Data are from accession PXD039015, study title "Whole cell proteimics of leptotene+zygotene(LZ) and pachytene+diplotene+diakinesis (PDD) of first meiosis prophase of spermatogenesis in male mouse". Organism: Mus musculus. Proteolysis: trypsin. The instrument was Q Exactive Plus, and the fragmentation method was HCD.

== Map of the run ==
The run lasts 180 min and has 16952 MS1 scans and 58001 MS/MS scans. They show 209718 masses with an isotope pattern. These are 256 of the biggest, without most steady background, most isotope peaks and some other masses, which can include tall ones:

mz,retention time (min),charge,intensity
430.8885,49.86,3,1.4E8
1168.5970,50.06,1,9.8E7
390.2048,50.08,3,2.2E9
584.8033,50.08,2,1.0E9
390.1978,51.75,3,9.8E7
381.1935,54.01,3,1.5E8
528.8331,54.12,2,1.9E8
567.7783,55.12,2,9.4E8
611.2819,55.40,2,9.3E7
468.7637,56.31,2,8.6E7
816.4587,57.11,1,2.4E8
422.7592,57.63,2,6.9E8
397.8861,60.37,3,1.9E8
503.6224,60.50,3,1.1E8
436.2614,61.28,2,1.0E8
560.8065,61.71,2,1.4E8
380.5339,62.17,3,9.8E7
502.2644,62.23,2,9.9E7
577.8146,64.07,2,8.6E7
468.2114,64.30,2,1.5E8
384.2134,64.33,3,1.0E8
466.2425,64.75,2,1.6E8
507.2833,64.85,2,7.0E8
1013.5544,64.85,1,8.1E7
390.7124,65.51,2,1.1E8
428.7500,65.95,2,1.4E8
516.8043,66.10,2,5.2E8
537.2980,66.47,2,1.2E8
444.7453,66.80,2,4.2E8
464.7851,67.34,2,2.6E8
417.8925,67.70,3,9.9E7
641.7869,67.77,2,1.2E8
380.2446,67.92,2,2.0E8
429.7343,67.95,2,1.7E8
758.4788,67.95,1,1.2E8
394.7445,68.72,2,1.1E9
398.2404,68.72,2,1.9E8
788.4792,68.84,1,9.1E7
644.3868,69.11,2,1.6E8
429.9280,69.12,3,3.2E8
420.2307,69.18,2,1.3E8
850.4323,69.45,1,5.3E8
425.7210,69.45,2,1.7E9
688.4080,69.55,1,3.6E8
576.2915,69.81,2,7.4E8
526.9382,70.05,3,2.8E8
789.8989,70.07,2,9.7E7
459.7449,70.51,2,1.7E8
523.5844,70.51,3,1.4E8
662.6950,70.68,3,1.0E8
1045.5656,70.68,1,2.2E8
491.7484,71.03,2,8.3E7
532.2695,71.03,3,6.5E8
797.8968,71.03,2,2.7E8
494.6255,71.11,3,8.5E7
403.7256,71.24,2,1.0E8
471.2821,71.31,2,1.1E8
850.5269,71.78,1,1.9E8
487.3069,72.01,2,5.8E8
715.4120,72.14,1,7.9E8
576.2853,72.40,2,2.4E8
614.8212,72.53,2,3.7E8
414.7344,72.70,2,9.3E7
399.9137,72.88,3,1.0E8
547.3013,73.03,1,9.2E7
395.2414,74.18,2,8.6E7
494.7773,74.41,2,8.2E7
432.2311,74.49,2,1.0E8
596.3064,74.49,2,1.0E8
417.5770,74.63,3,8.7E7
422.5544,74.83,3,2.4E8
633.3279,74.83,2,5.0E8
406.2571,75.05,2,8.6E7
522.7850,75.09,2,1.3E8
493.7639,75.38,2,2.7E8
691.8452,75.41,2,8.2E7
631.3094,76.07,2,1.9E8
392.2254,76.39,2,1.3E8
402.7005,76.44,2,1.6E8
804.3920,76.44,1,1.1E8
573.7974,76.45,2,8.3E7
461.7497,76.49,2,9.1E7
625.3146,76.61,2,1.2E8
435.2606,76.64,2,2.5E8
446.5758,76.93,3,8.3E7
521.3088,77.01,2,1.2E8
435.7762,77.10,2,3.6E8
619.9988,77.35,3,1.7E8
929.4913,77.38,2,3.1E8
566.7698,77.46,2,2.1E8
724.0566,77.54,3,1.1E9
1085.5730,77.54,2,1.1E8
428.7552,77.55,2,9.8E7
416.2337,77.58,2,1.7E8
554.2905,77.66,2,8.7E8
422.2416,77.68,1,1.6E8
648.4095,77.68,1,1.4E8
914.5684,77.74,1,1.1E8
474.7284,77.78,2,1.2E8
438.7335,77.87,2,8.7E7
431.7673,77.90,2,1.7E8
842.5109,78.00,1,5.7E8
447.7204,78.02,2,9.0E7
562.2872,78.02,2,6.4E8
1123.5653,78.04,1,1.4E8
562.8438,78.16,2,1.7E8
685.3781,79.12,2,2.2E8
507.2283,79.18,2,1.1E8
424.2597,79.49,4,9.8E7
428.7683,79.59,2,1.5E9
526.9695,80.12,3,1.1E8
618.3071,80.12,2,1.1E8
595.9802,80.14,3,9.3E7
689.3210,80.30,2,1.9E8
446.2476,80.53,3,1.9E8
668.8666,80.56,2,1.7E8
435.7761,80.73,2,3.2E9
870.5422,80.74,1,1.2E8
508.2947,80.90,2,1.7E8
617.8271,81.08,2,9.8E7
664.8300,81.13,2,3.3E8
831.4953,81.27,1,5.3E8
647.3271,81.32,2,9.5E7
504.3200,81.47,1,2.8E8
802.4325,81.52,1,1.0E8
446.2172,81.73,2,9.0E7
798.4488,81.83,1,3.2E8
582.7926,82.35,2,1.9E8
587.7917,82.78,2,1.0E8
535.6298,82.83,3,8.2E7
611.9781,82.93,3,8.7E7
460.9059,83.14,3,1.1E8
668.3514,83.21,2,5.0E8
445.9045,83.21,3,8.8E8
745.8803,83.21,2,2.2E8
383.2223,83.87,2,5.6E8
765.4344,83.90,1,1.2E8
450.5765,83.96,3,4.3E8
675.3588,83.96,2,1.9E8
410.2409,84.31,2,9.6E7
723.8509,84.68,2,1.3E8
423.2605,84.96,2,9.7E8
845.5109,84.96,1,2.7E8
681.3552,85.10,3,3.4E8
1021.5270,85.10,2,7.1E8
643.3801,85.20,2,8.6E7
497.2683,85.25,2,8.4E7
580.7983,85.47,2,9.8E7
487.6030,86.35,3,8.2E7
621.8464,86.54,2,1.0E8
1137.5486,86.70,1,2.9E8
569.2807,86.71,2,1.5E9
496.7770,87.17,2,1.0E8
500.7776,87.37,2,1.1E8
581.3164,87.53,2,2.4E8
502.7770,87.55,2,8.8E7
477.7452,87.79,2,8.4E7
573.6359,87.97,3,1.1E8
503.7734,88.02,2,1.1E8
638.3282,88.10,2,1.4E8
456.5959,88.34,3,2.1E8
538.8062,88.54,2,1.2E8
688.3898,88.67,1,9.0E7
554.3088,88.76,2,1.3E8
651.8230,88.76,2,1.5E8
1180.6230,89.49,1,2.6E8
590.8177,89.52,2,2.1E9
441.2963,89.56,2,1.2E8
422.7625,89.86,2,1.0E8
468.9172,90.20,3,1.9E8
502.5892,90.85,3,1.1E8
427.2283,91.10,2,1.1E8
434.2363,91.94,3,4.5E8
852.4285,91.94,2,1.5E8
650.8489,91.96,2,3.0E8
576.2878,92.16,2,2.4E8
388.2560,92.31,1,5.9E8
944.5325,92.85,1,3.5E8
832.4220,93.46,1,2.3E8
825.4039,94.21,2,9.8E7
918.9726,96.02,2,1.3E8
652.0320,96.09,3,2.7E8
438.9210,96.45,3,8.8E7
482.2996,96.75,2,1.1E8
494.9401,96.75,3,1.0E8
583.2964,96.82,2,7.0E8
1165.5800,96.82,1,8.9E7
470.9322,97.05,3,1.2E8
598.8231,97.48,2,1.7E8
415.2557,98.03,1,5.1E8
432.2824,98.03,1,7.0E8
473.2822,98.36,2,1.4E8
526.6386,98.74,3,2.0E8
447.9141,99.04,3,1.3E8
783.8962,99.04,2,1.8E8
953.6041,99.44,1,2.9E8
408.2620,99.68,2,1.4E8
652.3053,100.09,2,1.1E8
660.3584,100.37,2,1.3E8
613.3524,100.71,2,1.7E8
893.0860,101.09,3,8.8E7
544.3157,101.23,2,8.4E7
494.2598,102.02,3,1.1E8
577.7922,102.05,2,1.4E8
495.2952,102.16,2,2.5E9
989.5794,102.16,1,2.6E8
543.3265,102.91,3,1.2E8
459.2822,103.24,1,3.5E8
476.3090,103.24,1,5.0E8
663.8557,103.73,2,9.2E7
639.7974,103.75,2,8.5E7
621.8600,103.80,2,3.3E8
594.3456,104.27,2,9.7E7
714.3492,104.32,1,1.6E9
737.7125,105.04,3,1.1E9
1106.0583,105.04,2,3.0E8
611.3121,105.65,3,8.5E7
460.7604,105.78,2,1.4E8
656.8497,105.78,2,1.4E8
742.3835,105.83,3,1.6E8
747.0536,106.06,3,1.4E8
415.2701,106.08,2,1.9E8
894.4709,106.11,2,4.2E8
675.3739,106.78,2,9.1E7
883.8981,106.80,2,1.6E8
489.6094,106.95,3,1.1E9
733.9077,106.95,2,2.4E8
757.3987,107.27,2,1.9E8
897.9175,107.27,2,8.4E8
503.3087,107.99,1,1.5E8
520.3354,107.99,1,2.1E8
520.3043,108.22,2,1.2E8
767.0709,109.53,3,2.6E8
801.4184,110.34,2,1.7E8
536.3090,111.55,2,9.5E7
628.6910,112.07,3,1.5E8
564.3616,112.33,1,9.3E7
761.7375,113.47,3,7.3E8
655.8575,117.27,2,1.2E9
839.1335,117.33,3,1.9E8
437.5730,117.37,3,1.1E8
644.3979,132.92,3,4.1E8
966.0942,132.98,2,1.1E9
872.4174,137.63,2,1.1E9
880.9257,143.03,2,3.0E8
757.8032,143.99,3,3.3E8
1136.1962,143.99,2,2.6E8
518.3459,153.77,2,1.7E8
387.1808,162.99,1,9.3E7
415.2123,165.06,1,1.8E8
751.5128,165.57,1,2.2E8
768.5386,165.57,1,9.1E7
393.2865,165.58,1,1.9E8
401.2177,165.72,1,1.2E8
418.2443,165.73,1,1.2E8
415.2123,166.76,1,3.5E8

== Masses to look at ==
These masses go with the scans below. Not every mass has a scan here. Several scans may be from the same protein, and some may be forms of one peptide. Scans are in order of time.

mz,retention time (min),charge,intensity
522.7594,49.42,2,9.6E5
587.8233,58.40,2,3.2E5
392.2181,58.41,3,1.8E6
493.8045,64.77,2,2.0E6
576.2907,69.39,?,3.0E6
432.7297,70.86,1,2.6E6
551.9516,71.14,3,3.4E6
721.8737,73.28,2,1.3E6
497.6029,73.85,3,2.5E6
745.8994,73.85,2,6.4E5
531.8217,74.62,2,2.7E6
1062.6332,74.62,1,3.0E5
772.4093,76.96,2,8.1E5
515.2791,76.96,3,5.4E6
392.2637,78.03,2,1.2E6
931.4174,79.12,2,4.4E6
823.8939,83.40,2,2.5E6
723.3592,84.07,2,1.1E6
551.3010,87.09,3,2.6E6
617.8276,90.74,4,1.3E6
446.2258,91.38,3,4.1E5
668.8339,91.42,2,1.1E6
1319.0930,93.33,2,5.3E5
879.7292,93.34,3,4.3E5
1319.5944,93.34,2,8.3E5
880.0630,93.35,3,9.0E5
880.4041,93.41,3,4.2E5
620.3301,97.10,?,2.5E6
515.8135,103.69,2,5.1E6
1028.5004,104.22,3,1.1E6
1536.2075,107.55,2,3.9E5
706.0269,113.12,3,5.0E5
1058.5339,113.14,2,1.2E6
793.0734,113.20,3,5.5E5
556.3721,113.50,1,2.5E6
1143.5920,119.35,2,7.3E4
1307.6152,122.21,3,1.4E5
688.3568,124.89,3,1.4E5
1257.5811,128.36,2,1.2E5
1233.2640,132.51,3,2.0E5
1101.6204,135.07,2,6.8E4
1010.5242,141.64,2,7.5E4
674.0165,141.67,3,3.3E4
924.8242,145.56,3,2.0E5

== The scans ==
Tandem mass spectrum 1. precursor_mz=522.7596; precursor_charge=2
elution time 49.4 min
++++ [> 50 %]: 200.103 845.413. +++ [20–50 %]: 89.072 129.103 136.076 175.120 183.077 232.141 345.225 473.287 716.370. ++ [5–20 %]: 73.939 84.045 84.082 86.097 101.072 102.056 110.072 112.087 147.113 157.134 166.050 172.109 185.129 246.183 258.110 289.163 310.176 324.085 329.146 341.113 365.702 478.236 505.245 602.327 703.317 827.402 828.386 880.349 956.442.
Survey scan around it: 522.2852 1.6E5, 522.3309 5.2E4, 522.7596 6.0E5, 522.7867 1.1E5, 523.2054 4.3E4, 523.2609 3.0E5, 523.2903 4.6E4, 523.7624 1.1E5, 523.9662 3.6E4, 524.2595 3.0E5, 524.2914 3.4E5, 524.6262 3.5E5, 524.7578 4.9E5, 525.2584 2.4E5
Ion assignments: 175.120 y1 | 232.141 y2 | 345.225 y3 | 473.287 y4 | 602.327 y5 | 716.370 y6 | 845.413 y7 | 200.103 b2 | 329.146 b3 | 827.402 y7-H2O | 828.386 y7-NH3 | 956.442 y8-NH3 | 478.236 y8-H2O^2 | 183.077 b2-NH3 | 172.109 a2 | 258.110 int. QE | 84.045 immonium E-H2O | 86.097 immonium L/I | 101.072 immonium Q | 102.056 immonium E | 112.087 immonium R-NH3
Candidate sequences:
  AQENEQIGR | 0.99
From: Triacylglycerol hydrolase DDHD2 (Ddhd2, Q80Y98)

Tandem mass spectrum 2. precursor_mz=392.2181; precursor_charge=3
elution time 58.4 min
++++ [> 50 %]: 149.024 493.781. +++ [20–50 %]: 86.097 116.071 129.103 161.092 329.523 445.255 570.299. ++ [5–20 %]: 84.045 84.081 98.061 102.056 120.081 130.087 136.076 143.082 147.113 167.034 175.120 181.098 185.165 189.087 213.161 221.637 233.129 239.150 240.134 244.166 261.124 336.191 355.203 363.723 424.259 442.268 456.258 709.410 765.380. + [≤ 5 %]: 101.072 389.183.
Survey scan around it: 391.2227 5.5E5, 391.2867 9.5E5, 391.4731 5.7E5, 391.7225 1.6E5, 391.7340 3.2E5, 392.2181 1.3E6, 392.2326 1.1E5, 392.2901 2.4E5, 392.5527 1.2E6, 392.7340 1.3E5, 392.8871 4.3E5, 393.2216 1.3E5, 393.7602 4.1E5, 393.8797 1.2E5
Ion assignments: 175.120 y1 | 363.723 y6^2 | 445.255 y7^2 | 493.781 y8^2 | 329.523 y8^3 | 189.087 b2 | 709.410 y6-NH3 | 161.092 a2 | 389.183 int. PYQ | 84.045 immonium Q-NH3 | 101.072 immonium Q | 136.076 immonium Y
Candidate sequences:
  STPYQAPVRR | 0.90
From: Nuclear pore complex protein Nup153 (Nup153, E9Q3G8)

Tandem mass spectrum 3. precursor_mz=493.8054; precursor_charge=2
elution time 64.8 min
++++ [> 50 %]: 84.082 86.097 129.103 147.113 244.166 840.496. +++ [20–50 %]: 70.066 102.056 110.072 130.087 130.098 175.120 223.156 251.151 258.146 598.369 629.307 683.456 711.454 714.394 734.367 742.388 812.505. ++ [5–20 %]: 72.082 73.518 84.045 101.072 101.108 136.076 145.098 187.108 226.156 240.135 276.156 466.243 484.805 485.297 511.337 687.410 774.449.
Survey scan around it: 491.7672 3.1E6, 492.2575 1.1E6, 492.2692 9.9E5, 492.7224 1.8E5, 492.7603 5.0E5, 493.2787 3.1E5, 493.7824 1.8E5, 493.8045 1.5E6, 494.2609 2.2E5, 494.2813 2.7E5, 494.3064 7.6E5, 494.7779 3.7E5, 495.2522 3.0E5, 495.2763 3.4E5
Ion assignments: 147.113 y1 | 276.156 y2 | 511.337 b4 | 598.369 b5 | 711.454 b6 | 840.496 b7 | 129.103 y1-H2O | 130.087 y1-NH3 | 258.146 y2-H2O | 683.456 a6 | 812.505 a7 | 84.045 immonium E-H2O | 84.082 immonium K-NH3 | 86.097 immonium L/I | 101.072 immonium Q | 101.108 immonium K | 102.056 immonium E
Candidate sequences:
  RILQSLEK | 0.99
From: Nuclear pore complex protein Nup153 (Nup153, E9Q3G8)

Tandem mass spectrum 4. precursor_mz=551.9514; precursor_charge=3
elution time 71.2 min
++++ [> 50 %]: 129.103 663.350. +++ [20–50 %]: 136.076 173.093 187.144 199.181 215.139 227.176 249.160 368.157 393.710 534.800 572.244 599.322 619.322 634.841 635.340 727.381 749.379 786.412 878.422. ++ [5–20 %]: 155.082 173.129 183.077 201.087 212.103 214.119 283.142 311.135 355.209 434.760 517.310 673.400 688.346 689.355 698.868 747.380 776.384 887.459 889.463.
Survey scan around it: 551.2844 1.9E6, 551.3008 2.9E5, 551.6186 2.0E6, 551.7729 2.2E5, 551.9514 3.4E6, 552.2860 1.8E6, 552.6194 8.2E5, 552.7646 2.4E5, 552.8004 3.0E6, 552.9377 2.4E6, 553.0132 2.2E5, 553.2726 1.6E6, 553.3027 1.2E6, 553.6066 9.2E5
Ion assignments: 434.760 y9^2 | 534.800 y11^2 | 599.322 y12^2 | 634.841 y13^2 | 663.350 y14^2 | 698.868 y15^2 | 727.381 y16^2 | 201.087 b2 | 183.077 b2-H2O | 311.135 b4-H2O | 368.157 b5-H2O | 173.093 a2 | 635.340 y13^2 M+1
Candidate sequences:
  EAGAGAEAEAGAARPLGR | 0.90
From: Nuclear protein localization protein 4 homolog (Nploc4, A0A991EQV5)

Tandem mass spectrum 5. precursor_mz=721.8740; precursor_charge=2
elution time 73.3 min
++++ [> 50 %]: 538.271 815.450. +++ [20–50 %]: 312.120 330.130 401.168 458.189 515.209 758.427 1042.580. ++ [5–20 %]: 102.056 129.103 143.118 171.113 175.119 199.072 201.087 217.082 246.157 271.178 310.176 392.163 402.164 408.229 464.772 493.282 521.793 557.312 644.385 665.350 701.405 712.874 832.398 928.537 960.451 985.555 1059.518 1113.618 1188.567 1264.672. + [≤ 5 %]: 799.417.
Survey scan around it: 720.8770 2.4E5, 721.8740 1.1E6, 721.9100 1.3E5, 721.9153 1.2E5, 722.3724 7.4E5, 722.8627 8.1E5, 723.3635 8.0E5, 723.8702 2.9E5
Ion assignments: 175.119 y1 | 644.385 y7 | 701.405 y8 | 758.427 y9 | 815.450 y10 | 408.229 y10^2 | 928.537 y11 | 464.772 y11^2 | 985.555 y12 | 493.282 y12^2 | 1042.580 y13 | 521.793 y13^2 | 1113.618 y14 | 557.312 y14^2 | 665.350 y16^2 | 201.087 b2 | 330.130 b3 | 401.168 b4 | 458.189 b5 | 515.209 b6 | 271.178 y2-NH3 | 312.120 b3-H2O | 712.874 precursor-H2O^2 | 143.118 int. GI-CO | 171.113 int. GI | 199.072 int. SE-H2O | 217.082 int. SE | 102.056 immonium E
Candidate sequences:
  [Acetyl]-ASEAGGIGGGGGGGKIR | 0.99
From: Nuclear pore complex protein Nup153 (Nup153, E9Q3G8)
Apparently also in the isolation window: KQEVQAWDGEVR (2+, m/z 722.87): 832.398 y7 | 960.451 y8 | 1059.518 y9 | 1188.567 y10

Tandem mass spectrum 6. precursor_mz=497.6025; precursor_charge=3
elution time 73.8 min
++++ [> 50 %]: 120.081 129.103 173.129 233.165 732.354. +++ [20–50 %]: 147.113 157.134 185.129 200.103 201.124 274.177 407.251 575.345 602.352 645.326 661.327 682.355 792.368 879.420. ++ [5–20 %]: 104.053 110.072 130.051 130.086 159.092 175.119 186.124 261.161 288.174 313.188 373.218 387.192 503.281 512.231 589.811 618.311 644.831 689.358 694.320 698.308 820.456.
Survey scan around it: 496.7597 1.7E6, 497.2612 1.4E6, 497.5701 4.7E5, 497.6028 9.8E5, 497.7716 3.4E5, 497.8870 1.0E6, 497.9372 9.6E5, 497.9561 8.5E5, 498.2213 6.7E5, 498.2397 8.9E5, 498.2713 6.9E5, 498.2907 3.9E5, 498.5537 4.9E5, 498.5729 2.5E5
Ion assignments: 147.113 y1 | 589.811 y10^2 | 689.358 y12^2 | 185.129 b2 | 313.188 b3 | 129.103 y1-H2O | 130.086 y1-NH3 | 644.831 y11-H2O^2 | 645.326 y11-NH3^2 | 157.134 a2 | 104.053 immonium M
Candidate sequences:
  IAQLEEVKQSSMK | 0.90
From: ATP synthase peripheral stalk subunit b, mitochondrial (Atp5pb, Q9CQQ7)

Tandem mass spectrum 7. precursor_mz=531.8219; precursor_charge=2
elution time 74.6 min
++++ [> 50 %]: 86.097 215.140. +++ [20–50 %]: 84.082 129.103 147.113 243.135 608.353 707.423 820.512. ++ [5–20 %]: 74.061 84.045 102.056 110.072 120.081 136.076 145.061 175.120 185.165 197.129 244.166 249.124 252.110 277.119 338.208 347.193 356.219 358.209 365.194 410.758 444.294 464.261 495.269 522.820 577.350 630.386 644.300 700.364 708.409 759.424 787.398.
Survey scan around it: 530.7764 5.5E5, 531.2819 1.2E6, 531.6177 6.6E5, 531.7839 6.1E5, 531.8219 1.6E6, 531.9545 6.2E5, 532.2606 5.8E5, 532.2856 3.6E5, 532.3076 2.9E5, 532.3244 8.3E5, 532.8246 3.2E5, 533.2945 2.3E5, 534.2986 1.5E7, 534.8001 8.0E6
Ion assignments: 147.113 y1 | 244.166 y2 | 358.209 y3 | 495.269 y4 | 608.353 y5 | 707.423 y6 | 820.512 y7 | 410.758 y7^2 | 243.135 b2 | 356.219 b3 | 129.103 y1-H2O | 338.208 b3-H2O | 102.056 a1 | 215.140 a2 | 522.820 precursor-H2O^2 | 252.110 int. HN | 365.194 int. LHN | 464.261 int. VLHN | 84.045 immonium E-H2O | 84.082 immonium K-NH3 | 86.097 immonium L/I | 110.072 immonium H
Candidate sequences:
  EIIVLHNPK | 0.99
From: Triacylglycerol hydrolase DDHD2 (Ddhd2, Q80Y98)

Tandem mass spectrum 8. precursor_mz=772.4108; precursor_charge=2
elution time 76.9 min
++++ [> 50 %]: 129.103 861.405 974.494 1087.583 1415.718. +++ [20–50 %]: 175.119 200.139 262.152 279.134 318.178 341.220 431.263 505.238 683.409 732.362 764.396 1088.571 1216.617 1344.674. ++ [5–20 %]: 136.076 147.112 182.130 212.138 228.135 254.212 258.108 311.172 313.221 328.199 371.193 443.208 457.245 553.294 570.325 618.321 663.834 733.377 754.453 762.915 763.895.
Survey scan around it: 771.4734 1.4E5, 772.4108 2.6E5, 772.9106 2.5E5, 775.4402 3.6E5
Ion assignments: 175.119 y1 | 262.152 y2 | 505.238 y4 | 618.321 y5 | 732.362 y6 | 861.405 y7 | 974.494 y8 | 1087.583 y9 | 1216.617 y10 | 1344.674 y11 | 1415.718 y12 | 200.139 b2 | 328.199 b3 | 457.245 b4 | 570.325 b5 | 683.409 b6 | 663.834 y11-H2O^2 | 182.130 b2-H2O | 311.172 b3-NH3 | 553.294 b5-NH3 | 763.895 precursor-NH3^2 | 228.135 int. NI | 258.108 int. QE | 371.193 int. QEL | 764.396 precursor-NH3^2 M+1
Candidate sequences:
  KAQELIENINESR | 0.99
From: Synaptonemal complex central element protein 2 (Syce2, Q505B8)

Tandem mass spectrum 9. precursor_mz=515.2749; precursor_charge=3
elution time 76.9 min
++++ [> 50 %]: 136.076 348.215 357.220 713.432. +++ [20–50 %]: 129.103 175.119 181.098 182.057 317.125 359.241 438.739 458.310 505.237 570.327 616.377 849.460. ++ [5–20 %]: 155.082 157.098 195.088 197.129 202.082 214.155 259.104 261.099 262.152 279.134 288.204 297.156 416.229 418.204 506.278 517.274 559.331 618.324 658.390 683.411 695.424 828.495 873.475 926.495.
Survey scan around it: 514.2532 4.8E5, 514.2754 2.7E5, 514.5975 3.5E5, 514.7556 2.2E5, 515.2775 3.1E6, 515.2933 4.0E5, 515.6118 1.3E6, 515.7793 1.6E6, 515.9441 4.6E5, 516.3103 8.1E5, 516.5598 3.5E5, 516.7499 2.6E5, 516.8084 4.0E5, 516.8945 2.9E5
The same neutral mass as scan 8, in a different charge state and at about the same time. The peaks in common include scan 8's b5, b6, y1, y2, y4 and y5.
Ion assignments: 175.119 y1 | 262.152 y2 | 505.237 y4 | 618.324 y5 | 570.327 b5 | 683.411 b6 | 926.495 b8
Candidate sequences:
  KAQELIENINESR | 0.90
From: Synaptonemal complex central element protein 2 (Syce2, Q505B8)

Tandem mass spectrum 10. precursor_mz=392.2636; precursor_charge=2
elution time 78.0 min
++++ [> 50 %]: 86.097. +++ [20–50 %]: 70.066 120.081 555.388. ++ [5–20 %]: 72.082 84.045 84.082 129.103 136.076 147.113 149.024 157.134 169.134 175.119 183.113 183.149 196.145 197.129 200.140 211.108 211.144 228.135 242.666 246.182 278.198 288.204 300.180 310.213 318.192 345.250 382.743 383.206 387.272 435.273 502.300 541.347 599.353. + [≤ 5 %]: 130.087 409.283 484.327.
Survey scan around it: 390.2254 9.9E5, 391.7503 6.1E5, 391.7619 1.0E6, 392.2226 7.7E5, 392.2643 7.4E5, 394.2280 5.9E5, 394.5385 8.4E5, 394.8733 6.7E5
Ion assignments: no ion series assigned
Candidate sequences: no confident match

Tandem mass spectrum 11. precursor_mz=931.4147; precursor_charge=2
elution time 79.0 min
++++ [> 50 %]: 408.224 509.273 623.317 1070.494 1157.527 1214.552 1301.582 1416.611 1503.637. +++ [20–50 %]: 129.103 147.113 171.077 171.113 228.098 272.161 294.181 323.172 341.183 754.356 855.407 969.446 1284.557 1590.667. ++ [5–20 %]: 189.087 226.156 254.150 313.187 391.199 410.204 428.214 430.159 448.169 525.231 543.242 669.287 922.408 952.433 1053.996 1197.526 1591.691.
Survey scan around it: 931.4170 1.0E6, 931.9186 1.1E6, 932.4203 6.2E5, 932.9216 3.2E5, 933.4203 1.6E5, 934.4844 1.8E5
Ion assignments: 147.113 y1 | 294.181 y2 | 408.224 y3 | 509.273 y4 | 623.317 y5 | 754.356 y6 | 855.407 y7 | 969.446 y8 | 1070.494 y9 | 1157.527 y10 | 1214.552 y11 | 1301.582 y12 | 1416.611 y13 | 1503.637 y14 | 1590.667 y15 | 171.113 b2 | 272.161 b3 | 129.103 y1-H2O | 391.199 y3-NH3 | 1197.526 y11-NH3 | 1284.557 y12-NH3 | 254.150 b3-H2O | 341.183 b4-H2O | 428.214 b5-H2O | 543.242 b6-H2O | 922.408 precursor-H2O^2 | 171.077 int. TS-H2O | 189.087 int. TS
Candidate sequences:
  LGTSSDSGSTNTMNTNFK | 0.90
From: Nuclear pore complex protein Nup153 (Nup153, E9Q3G8)

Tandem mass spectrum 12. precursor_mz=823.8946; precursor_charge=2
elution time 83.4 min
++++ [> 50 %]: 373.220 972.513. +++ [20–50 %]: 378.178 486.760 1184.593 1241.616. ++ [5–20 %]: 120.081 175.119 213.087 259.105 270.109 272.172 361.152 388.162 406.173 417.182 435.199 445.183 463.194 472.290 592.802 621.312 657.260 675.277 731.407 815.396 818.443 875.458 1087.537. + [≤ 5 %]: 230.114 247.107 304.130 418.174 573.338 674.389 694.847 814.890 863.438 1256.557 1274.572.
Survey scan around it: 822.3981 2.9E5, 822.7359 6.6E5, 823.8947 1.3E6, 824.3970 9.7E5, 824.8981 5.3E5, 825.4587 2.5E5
Ion assignments: 175.119 y1 | 373.220 y3 | 472.290 y4 | 573.338 y5 | 674.389 y6 | 731.407 y7 | 818.443 y8 | 875.458 y9 | 972.513 y10 | 486.760 y10^2 | 1087.537 y11 | 1184.593 y12 | 592.802 y12^2 | 1241.616 y13 | 621.312 y13^2 | 694.847 y14^2 | 259.105 b4 | 406.173 b5 | 463.194 b6 | 675.277 b8 | 1274.572 b15 | 388.162 b5-H2O | 445.183 b6-H2O | 657.260 b8-H2O | 1256.557 b15-H2O | 378.178 a5 | 435.199 a6 | 814.890 precursor-H2O^2 | 213.087 int. PD | 270.109 int. GPD | 120.081 immonium F | 815.396 precursor-H2O^2 M+1
Candidate sequences:
  SGGGFGPDPGSGTTVPTR | 0.99
From: Sentrin-specific protease 3 (Senp3, Q9EP97)

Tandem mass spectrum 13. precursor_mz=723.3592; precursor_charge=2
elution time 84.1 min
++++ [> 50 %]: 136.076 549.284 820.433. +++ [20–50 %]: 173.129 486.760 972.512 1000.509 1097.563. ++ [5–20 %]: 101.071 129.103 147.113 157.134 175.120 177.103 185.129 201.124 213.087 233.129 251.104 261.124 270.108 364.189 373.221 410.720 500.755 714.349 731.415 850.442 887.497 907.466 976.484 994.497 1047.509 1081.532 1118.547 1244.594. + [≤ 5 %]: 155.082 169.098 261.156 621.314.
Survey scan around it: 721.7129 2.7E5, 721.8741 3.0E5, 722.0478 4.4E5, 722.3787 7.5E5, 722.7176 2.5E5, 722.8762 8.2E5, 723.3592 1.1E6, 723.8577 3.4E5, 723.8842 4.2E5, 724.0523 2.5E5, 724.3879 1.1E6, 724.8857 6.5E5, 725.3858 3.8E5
Ion assignments: 175.120 y1 | 820.433 y8 | 410.720 y8^2 | 907.466 y9 | 994.497 y10 | 1081.532 y11 | 1244.594 y12 | 201.124 b2 | 364.189 b3 | 976.484 y10-H2O | 173.129 a2 | 714.349 precursor-NH3^2 | 155.082 int. PG | 251.104 int. YS | 136.076 immonium Y
Candidate sequences:
  SLYSSSPGGAYVTR isolated at M+1 | 0.90

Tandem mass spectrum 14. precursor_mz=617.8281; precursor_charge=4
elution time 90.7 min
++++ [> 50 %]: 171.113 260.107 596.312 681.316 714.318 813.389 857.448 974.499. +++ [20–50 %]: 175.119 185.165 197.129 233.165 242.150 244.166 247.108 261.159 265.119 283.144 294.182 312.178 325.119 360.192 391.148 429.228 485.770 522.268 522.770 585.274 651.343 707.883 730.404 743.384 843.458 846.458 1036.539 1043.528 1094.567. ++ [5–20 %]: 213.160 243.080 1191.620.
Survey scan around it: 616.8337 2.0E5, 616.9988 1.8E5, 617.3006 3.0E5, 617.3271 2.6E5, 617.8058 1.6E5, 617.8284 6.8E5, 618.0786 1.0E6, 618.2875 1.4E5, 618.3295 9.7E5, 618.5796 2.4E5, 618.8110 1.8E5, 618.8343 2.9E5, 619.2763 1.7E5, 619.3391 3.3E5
Ion assignments: 175.119 y1 | 312.178 y2 | 585.274 y5 | 714.318 y6 | 813.389 y7 | 1094.567 y10 | 1191.620 y11 | 596.312 y11^2 | 171.113 b2 | 242.150 b3 | 294.182 int. PPV
Candidate sequences:
  VAAPPVELKDQEPPAIVESGEHR | 0.90
From: Synaptonemal complex central element protein 2 (Syce2, Q505B8)

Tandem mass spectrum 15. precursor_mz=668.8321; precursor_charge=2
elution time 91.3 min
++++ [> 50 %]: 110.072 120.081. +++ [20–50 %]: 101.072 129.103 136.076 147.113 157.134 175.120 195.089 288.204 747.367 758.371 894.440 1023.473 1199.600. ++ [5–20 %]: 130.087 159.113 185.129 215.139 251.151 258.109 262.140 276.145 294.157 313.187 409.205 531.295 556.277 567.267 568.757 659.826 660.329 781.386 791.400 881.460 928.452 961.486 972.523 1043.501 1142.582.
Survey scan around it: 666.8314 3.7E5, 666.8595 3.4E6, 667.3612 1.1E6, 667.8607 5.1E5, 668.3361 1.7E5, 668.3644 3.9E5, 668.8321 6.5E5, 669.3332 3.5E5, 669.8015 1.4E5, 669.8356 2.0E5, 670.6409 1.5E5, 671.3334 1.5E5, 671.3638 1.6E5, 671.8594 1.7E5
Ion assignments: 147.113 y1 | 262.140 y2 | 409.205 y3 | 556.277 y4 | 1043.501 y9 | 1142.582 y10 | 1199.600 y11 | 195.089 b2 | 294.157 b3 | 781.386 b8 | 928.452 b9 | 129.103 y1-H2O | 130.087 y1-NH3 | 276.145 b3-H2O | 659.826 precursor-H2O^2 | 110.072 immonium H | 120.081 immonium F | 660.329 precursor-H2O^2 M+1
Candidate sequences:
  HGVGTESLFFDK | 0.99
From: Paired amphipathic helix protein Sin3a (Sin3a, Q60520)

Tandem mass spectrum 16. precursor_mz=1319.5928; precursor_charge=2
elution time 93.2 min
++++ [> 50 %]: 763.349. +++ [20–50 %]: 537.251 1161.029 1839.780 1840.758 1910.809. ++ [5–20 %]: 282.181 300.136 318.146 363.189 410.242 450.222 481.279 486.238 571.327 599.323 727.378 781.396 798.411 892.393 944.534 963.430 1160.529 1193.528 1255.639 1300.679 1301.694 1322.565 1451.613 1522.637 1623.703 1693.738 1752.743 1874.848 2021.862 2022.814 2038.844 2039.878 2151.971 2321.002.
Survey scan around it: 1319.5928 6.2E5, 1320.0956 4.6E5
Ion assignments: 363.189 y3 | 450.222 y4 | 537.251 y5 | 763.349 y7 | 892.393 y8 | 963.430 y9 | 1193.528 y11 | 1322.565 y12 | 1451.613 y13 | 1522.637 y14 | 1623.703 y15 | 1752.743 y16 | 1839.780 y17 | 1910.809 y18 | 2038.844 y19 | 2151.971 y20 | 1160.529 y22^2 | 318.146 b3 | 486.238 b5 | 599.323 b6 | 727.378 b7 | 798.411 b8 | 1874.848 b18 | 2021.862 y19-NH3 | 300.136 b3-H2O | 781.396 b8-NH3 | 571.327 a6 | 282.181 int. PAL | 410.242 int. PALQ | 481.279 int. PALQA | 1161.029 y22^2 M+1
Candidate sequences:
  GPYPALQASETAEETEAEPESSSEK isolated at M+1 | 0.99
From: Triacylglycerol hydrolase DDHD2 (Ddhd2, Q80Y98)

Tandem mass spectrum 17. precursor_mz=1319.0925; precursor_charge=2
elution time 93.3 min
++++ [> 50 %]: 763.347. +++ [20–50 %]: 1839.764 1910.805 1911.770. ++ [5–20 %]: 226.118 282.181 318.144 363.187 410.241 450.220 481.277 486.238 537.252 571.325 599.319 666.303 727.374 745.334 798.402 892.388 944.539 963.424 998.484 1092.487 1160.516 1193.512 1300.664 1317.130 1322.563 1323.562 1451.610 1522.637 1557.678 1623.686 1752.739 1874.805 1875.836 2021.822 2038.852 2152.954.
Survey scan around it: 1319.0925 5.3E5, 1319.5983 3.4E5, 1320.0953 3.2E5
Ion assignments: 363.187 y3 | 450.220 y4 | 537.252 y5 | 666.303 y6 | 763.347 y7 | 892.388 y8 | 963.424 y9 | 1193.512 y11 | 1322.563 y12 | 1451.610 y13 | 1522.637 y14 | 1623.686 y15 | 1752.739 y16 | 1839.764 y17 | 1910.805 y18 | 2038.852 y19 | 1160.516 y22^2 | 318.144 b3 | 486.238 b5 | 599.319 b6 | 727.374 b7 | 798.402 b8 | 1874.805 b18 | 745.334 y7-H2O | 2021.822 y19-NH3 | 571.325 a6 | 282.181 int. PAL | 410.241 int. PALQ | 481.277 int. PALQA | 1323.562 y12 M+1
Candidate sequences:
  GPYPALQASETAEETEAEPESSSEK | 0.99
From: Triacylglycerol hydrolase DDHD2 (Ddhd2, Q80Y98)

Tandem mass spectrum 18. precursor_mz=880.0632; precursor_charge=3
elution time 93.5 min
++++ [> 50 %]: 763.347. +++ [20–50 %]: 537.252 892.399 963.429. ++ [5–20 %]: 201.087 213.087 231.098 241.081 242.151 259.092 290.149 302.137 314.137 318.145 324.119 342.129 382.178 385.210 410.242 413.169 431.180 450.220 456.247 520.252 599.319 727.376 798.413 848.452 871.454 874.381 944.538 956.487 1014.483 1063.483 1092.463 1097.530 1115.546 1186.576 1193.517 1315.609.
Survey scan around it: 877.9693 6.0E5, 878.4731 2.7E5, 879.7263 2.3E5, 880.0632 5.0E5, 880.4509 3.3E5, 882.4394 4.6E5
Ion assignments: 450.220 y4 | 537.252 y5 | 763.347 y7 | 382.178 y7^2 | 892.399 y8 | 963.429 y9 | 1092.463 y10 | 1193.517 y11 | 318.145 b3 | 599.319 b6 | 727.376 b7 | 798.413 b8 | 1014.483 b10 | 1115.546 b11 | 1186.576 b12 | 1315.609 b13 | 874.381 y8-H2O | 1097.530 b11-H2O | 290.149 a3 | 201.087 int. AE | 213.087 int. ET-H2O | 231.098 int. ET | 241.081 int. EE-H2O | 242.151 int. LQ | 259.092 int. EE | 302.137 int. ETA | 314.137 int. PES | 410.242 int. PALQ | 431.180 int. ETAE
Candidate sequences:
  GPYPALQASETAEETEAEPESSSEK isolated at M+1 | 0.99
From: Triacylglycerol hydrolase DDHD2 (Ddhd2, Q80Y98)

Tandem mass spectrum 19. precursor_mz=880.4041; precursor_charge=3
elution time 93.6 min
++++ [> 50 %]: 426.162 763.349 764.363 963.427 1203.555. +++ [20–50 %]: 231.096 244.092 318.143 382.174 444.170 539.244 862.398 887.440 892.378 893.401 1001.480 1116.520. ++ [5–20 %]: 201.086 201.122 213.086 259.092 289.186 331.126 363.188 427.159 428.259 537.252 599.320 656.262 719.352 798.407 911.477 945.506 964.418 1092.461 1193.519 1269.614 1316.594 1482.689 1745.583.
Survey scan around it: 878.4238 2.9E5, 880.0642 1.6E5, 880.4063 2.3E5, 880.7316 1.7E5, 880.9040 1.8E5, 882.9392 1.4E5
Ion assignments: 363.188 y3 | 537.252 y5 | 763.349 y7 | 382.174 y7^2 | 892.378 y8 | 963.427 y9 | 1092.461 y10 | 1193.519 y11 | 318.143 b3 | 599.320 b6 | 798.407 b8
Candidate sequences:
  GPYPALQASETAEETEAEPESSSEK isolated at M+2 | 0.90
From: Triacylglycerol hydrolase DDHD2 (Ddhd2, Q80Y98)

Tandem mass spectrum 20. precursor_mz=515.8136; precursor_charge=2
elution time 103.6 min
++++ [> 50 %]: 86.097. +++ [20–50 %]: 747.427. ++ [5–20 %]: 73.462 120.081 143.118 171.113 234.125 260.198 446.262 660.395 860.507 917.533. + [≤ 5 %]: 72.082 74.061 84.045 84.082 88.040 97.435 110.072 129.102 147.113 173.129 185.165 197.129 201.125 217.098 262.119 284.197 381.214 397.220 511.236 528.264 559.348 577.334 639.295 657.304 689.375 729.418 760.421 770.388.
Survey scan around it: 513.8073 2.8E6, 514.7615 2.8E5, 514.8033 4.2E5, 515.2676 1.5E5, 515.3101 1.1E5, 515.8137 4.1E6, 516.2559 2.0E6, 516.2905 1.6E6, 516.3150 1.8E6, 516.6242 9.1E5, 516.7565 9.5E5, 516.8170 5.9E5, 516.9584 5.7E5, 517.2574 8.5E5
Ion assignments: 147.113 y1 | 260.198 y2 | 446.262 y4 | 559.348 y5 | 660.395 y6 | 747.427 y7 | 860.507 y8 | 917.533 y9 | 171.113 b2 | 284.197 b3 | 129.102 y1-H2O | 729.418 y7-H2O | 143.118 a2 | 173.129 int. LS-CO | 201.125 int. LS | 74.061 immonium T | 84.045 immonium E-H2O | 84.082 immonium K-NH3 | 86.097 immonium L/I
Candidate sequences:
  LGLSTLGELK | 0.99
From: Tumor protein D54 (Tpd52l2, Q9CYZ2)
Apparently also in the isolation window: NFLEMHQL (2+, m/z 516.26): 262.119 b2 | 397.220 y3 | 528.264 y4 | 657.304 y5 | 770.388 y6

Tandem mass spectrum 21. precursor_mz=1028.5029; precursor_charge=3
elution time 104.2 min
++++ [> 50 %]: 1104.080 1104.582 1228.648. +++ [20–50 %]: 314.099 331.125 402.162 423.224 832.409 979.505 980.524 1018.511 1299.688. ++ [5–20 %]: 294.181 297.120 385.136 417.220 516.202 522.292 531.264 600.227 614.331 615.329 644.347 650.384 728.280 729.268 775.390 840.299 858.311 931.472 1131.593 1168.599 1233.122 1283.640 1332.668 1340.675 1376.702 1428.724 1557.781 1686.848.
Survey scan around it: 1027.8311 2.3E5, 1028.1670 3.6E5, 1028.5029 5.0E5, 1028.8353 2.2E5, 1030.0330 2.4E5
Ion assignments: 417.220 y4 | 531.264 y5 | 644.347 y6 | 775.390 y7 | 832.409 y8 | 931.472 y9 | 1018.511 y10 | 1131.593 y11 | 1228.648 y12 | 1299.688 y13 | 1428.724 y14 | 1557.781 y15 | 1104.080 y21^2 | 1168.599 y22^2 | 1233.122 y23^2 | 1283.640 y24^2 | 1340.675 y25^2 | 331.125 b3 | 402.162 b4 | 516.202 b5 | 314.099 b3-NH3 | 385.136 b4-NH3 | 600.227 b6-NH3 | 728.280 b7-H2O | 729.268 b7-NH3 | 858.311 b8-NH3 | 294.181 int. PPV | 423.224 int. EPPV | 522.292 int. PPVEV | 650.384 int. PPVEVK | 1104.582 y21^2 M+1
Candidate sequences:
  SNEANTEEPPVEVKEEAPISVGMLNGGQR isolated at M+2 | 0.98
From: Triacylglycerol hydrolase DDHD2 (Ddhd2, Q80Y98)

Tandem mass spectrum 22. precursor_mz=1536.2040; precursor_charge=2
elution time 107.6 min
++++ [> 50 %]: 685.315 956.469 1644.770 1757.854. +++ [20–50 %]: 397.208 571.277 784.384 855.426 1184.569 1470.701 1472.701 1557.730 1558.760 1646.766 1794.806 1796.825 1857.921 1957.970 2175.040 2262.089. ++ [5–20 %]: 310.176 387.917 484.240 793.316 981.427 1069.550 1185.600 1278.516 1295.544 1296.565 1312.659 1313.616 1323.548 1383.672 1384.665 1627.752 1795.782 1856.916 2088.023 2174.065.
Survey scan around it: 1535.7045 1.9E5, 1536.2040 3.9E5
Ion assignments: 310.176 y2 | 397.208 y3 | 484.240 y4 | 571.277 y5 | 685.315 y6 | 784.384 y7 | 855.426 y8 | 956.469 y9 | 1069.550 y10 | 1184.569 y11 | 1383.672 y13 | 1470.701 y14 | 1557.730 y15 | 1644.770 y16 | 1757.854 y17 | 1856.916 y18 | 1957.970 y19 | 2174.065 y21 | 1627.752 y16-NH3 | 1295.544 b13-H2O | 1384.665 y13 M+1 | 1857.921 y18 M+1
Candidate sequences:
  TEFSGSNSSSETVLSSSAQDITAVNSSSYK isolated at M+1 | 0.95
From: Nuclear pore complex protein Nup153 (Nup153, E9Q3G8)

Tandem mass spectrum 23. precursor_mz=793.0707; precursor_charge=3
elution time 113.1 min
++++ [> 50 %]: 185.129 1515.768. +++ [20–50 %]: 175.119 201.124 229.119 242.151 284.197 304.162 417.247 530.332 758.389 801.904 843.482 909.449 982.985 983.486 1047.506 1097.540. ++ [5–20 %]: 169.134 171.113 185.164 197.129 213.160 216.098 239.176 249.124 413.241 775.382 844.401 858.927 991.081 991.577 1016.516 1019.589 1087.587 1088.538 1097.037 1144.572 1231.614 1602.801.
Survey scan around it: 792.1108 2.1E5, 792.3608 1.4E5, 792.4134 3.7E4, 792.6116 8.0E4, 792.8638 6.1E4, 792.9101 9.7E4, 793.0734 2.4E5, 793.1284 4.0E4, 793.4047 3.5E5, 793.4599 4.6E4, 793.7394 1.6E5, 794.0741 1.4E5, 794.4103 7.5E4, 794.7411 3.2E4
Ion assignments: no ion series assigned
Candidate sequences: not identified

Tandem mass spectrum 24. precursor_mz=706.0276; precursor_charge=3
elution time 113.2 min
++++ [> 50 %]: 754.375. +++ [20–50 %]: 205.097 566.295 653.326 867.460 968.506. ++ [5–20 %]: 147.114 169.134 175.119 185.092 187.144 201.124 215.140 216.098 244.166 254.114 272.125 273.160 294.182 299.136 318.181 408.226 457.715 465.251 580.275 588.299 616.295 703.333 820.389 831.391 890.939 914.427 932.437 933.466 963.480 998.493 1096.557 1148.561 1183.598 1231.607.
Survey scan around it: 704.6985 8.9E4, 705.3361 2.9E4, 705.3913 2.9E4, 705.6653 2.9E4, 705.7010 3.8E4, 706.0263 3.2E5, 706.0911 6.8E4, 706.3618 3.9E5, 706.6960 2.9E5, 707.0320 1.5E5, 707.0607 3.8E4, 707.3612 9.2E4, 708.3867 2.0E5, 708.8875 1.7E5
Ion assignments: 147.114 y1 | 294.182 y2 | 408.226 y3 | 465.251 y4 | 566.295 y5 | 653.326 y6 | 754.375 y7 | 867.460 y8 | 968.506 y9 | 1096.557 y10 | 1183.598 y11 | 205.097 b2 | 318.181 b3 | 820.389 b9 | 933.466 b10 | 1148.561 b12 | 890.939 y18-H2O^2 | 1231.607 b13-H2O | 185.092 int. PS | 187.144 int. TL-CO | 201.124 int. LS | 215.140 int. TL | 216.098 int. SQ | 254.114 int. PSS-H2O | 272.125 int. PSS
Candidate sequences:
  FGIPSSSSGLSQTLTSTGNFK | 0.99
From: Nuclear pore complex protein Nup153 (Nup153, E9Q3G8)

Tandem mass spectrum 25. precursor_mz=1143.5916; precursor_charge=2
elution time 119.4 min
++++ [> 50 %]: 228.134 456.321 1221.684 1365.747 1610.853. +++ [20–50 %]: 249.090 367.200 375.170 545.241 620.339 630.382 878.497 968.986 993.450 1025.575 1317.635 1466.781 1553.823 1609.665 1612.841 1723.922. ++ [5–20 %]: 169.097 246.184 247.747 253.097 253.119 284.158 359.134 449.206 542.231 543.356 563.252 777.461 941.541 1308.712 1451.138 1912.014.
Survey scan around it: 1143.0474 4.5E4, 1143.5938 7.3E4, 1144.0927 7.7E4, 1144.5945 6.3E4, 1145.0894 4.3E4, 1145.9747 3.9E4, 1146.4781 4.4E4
Ion assignments: 246.184 y2 | 456.321 y4 | 543.356 y5 | 630.382 y6 | 777.461 y7 | 878.497 y8 | 1025.575 y9 | 1221.684 y11 | 1308.712 y12 | 1365.747 y13 | 1466.781 y14 | 1553.823 y15 | 1610.853 y16 | 1723.922 y17 | 1912.014 y19 | 228.134 b2 | 375.170 b3 | 563.252 b5 | 545.241 b5-H2O | 249.090 int. M[Oxidation]T | 449.206 int. M[Oxidation]TSL
Candidate sequences:
  VQM[Oxidation]TSLGSTGSPVFTFSSPIVK | 0.99
From: Nuclear pore complex protein Nup153 (Nup153, E9Q3G8)

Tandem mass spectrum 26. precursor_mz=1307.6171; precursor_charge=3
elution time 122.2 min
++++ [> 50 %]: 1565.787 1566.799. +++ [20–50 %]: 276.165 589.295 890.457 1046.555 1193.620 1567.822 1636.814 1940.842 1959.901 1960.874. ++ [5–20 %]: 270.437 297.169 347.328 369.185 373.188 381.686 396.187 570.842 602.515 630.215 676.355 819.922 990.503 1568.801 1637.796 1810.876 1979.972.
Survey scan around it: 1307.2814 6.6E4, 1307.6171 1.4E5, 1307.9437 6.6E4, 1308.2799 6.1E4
Ion assignments: 589.295 y5 | 890.457 y8 | 1046.555 y10 | 1193.620 y11 | 1565.787 y14 | 1636.814 y15 | 1810.876 y17 | 1940.842 b18 | 1959.901 precursor^2 | 373.188 int. PFQ | 1566.799 y14 M+1
Candidate sequences:
  NDNKNDNFQFGSSSGLTNPASSAPFQFGVSTLGQQEK isolated at M+2 | 0.50
  NDNKNDNFQFGSSSGLTNPASSAPFQ[Deamidated]FGVSTLGQQEK isolated at M+1 | 0.10
The 1 Da shift has two readings: isotope or deamidation.
From: Nuclear pore complex protein Nup153 (Nup153, E9Q3G8), if the peptide is right

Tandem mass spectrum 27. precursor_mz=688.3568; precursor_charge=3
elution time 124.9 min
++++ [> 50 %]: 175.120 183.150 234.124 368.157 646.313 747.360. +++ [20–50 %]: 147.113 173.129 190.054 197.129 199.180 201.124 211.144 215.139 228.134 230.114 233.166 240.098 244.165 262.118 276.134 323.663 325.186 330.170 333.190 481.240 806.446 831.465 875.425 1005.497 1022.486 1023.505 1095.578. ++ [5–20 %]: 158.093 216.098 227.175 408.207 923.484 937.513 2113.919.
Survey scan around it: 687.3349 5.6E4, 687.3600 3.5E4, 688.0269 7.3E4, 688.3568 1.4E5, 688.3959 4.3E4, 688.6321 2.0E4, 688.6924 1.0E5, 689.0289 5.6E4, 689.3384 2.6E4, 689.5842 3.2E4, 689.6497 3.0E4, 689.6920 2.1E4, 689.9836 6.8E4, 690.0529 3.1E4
Ion assignments: 175.120 y1 | 333.190 y3 | 646.313 y6 | 323.663 y6^2 | 747.360 y7 | 875.425 y8 | 1022.486 y9 | 158.093 y1-NH3 | 216.098 y4-NH3^2 | 240.098 b2-H2O | 368.157 b3-H2O | 481.240 b4-H2O | 923.484 b8-H2O | 230.114 a2 | 173.129 int. SL-CO | 199.180 int. LL-CO | 201.124 int. SL | 227.175 int. LL | 276.134 int. FQ | 330.170 int. LES
Candidate sequences:
  EQQLLESLVFQTPTDASR isolated at M+1 | 0.90
From: Serine/threonine-protein kinase B-raf (Braf, P28028)

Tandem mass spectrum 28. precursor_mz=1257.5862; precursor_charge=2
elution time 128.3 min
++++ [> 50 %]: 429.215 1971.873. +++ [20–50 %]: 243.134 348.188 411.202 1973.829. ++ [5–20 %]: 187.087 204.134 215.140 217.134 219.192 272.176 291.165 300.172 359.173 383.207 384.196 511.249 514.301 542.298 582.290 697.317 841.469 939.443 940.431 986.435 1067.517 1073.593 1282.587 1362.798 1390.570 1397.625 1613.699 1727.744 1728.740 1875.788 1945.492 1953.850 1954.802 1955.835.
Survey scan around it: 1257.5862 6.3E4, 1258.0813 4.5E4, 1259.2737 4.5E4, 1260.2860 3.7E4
Ion assignments: 204.134 y2 | 291.165 y3 | 348.188 y4 | 511.249 y5 | 582.290 y6 | 697.317 y7 | 939.443 y9 | 1067.517 y10 | 1282.587 y12 | 1397.625 y13 | 1613.699 y15 | 1727.744 y16 | 1971.873 y18 | 986.435 y18^2 | 243.134 b2 | 429.215 b3 | 542.298 b4 | 1953.850 y18-H2O | 411.202 b3-H2O | 215.140 a2 | 514.301 a4 | 272.176 int. LW-CO | 300.172 int. LW | 359.173 int. PFN | 1728.740 y16 M+1
Candidate sequences:
  ELWIPFNSEDSQQLEDAYGSGK isolated at M+1 | 0.99
From: Triacylglycerol hydrolase DDHD2 (Ddhd2, Q80Y98)

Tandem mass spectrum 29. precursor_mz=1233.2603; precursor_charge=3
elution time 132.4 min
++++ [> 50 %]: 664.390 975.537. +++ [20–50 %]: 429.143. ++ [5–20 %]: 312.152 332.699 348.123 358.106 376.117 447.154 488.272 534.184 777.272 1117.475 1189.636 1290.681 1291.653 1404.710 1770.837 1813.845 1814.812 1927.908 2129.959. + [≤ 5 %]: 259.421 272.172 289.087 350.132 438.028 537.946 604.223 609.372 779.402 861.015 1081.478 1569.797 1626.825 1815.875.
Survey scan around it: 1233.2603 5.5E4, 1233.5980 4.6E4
Ion assignments: no ion series assigned
Candidate sequences: not identified

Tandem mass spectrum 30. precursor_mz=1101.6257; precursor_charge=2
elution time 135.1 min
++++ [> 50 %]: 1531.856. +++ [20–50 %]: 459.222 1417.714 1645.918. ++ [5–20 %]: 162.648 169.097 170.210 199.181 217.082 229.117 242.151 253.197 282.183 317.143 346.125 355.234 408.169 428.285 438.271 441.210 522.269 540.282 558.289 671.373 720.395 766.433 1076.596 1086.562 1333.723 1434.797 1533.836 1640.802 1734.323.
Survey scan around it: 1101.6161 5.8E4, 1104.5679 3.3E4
Ion assignments: 428.285 y4 | 1434.797 y14 | 1531.856 y15 | 766.433 y15^2 | 317.143 b3 | 459.222 b5 | 558.289 b6 | 671.373 b7 | 441.210 b5-H2O | 540.282 b6-H2O | 169.097 int. PA | 242.151 int. AAV | 282.183 int. PLA | 355.234 int. AAVL
Candidate sequences:
  STQAAVLPPASIGFTFSVPLAK | 0.90
From: Nuclear pore complex protein Nup153 (Nup153, E9Q3G8)

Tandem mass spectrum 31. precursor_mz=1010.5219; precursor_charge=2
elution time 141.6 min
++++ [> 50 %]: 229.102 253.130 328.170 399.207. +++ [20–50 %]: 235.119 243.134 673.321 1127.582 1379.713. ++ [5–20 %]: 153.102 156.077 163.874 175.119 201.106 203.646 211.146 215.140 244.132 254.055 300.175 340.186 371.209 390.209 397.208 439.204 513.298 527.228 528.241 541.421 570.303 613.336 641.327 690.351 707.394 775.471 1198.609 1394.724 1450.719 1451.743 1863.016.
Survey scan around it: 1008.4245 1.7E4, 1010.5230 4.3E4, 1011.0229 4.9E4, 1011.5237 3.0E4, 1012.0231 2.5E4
Ion assignments: 156.077 y1 | 253.130 y2 | 707.394 y6 | 1379.713 y12 | 690.351 y12^2 | 1450.719 y13 | 243.134 b2 | 340.186 b3 | 570.303 b5 | 641.327 b6 | 235.119 y2-H2O | 215.140 a2 | 613.336 a6 | 328.170 int. PMV | 397.208 int. PGIE | 399.207 int. PMVA | 673.321 int. PGIEFE
Candidate sequences:
  IEPMVAPGIEFEPMLIPH | 0.90
From: Triacylglycerol hydrolase DDHD2 (Ddhd2, Q80Y98)

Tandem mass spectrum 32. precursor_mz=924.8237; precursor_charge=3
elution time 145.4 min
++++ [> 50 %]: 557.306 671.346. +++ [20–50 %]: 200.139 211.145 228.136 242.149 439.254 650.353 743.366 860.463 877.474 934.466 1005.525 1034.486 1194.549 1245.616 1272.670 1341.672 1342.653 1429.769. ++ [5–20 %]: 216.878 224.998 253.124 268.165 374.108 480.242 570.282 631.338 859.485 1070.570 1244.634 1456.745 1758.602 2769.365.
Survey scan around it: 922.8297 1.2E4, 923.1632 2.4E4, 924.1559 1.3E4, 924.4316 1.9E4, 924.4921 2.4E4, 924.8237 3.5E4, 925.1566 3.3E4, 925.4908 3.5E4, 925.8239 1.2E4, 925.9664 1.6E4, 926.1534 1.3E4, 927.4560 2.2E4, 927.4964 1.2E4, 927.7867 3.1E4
Ion assignments: 557.306 y5 | 743.366 y7 | 1034.486 y10 | 1244.634 y12 | 1341.672 y13 | 671.346 y13^2 | 228.136 b2 | 877.474 b9 | 1429.769 b15 | 480.242 y9-H2O^2 | 860.463 b9-NH3 | 1070.570 b11-NH3 | 200.139 a2 | 211.145 int. PL | 268.165 int. PLG | 439.254 int. PLLD
Candidate sequences:
  QVPLGPDGLPLLDGGPPLGSFADGPLDR isolated at M+2 | 0.90
From: Splicing regulator ARVCF (Arvcf, P98203)

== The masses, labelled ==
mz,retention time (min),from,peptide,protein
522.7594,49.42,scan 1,AQENEQIGR,Ddhd2
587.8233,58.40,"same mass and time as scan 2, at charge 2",STPYQAPVRR,Nup153
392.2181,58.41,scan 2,STPYQAPVRR,Nup153
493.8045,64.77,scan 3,RILQSLEK,Nup153
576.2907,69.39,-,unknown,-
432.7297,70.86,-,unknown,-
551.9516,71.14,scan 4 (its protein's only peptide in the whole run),EAGAGAEAEAGAARPLGR,Nploc4 (rests on one peptide)
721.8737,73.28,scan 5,[Acetyl]-ASEAGGIGGGGGGGKIR,Nup153
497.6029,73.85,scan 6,IAQLEEVKQSSMK,Atp5pb
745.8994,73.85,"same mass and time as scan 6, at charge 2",IAQLEEVKQSSMK,Atp5pb
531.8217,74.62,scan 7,EIIVLHNPK,Ddhd2
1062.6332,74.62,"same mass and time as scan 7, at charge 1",EIIVLHNPK,Ddhd2
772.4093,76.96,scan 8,KAQELIENINESR,Syce2
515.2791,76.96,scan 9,KAQELIENINESR,Syce2
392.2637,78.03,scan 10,unknown,-
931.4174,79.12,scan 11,LGTSSDSGSTNTMNTNFK,Nup153
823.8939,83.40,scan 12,SGGGFGPDPGSGTTVPTR,Senp3
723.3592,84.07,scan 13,SLYSSSPGGAYVTR isolated at M+1,-
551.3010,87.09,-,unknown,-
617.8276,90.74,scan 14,VAAPPVELKDQEPPAIVESGEHR,Syce2
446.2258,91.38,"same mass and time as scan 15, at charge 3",HGVGTESLFFDK,Sin3a
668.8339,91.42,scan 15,HGVGTESLFFDK,Sin3a
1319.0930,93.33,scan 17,GPYPALQASETAEETEAEPESSSEK,Ddhd2
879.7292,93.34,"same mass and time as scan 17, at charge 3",GPYPALQASETAEETEAEPESSSEK,Ddhd2
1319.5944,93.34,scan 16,GPYPALQASETAEETEAEPESSSEK isolated at M+1,Ddhd2
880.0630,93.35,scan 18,GPYPALQASETAEETEAEPESSSEK isolated at M+1,Ddhd2
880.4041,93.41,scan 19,GPYPALQASETAEETEAEPESSSEK isolated at M+2,Ddhd2
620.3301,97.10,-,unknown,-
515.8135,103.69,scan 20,LGLSTLGELK,Tpd52l2
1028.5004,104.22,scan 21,SNEANTEEPPVEVKEEAPISVGMLNGGQR isolated at M+2,Ddhd2
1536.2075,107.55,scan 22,TEFSGSNSSSETVLSSSAQDITAVNSSSYK isolated at M+1,Nup153
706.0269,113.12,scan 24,FGIPSSSSGLSQTLTSTGNFK,Nup153
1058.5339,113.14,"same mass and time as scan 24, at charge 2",FGIPSSSSGLSQTLTSTGNFK,Nup153
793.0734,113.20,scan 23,unknown,-
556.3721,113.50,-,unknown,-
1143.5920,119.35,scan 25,VQM[Oxidation]TSLGSTGSPVFTFSSPIVK,Nup153
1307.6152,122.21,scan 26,NDNKNDNFQFGSSSGLTNPASSAPFQFGVSTLGQQEK isolated at M+2 (only a guess),"Nup153, if the peptide is right"
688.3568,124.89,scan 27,EQQLLESLVFQTPTDASR isolated at M+1,Braf
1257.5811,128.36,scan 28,ELWIPFNSEDSQQLEDAYGSGK isolated at M+1,Ddhd2
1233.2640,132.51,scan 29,unknown,-
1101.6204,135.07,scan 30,STQAAVLPPASIGFTFSVPLAK,Nup153
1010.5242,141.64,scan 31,IEPMVAPGIEFEPMLIPH,Ddhd2
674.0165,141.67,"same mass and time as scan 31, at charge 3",IEPMVAPGIEFEPMLIPH,Ddhd2
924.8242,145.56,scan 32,QVPLGPDGLPLLDGGPPLGSFADGPLDR isolated at M+2,Arvcf

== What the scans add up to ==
- Scans 1, 7, 16, 17, 18, 19, 21, 28 and 31: 6 peptides of Triacylglycerol hydrolase DDHD2 (Ddhd2, Q80Y98). These scans cover residues 54-75, 159-167, 256-264, 536-553 and 593-646 of its 699 residues.
- Scans 2, 3, 5, 11, 22, 24, 25 and 30: 8 peptides of Nuclear pore complex protein Nup153 (Nup153, E9Q3G8). These scans cover residues 2-18, 281-290, 311-318, 510-583, 894-914 and 923-940 of its 1462 residues. Scan 26 may belong here too.
- Scans 8, 9 and 14: 2 peptides of Synaptonemal complex central element protein 2 (Syce2, Q505B8). These scans cover residues 6-28 and 65-77 of its 171 residues.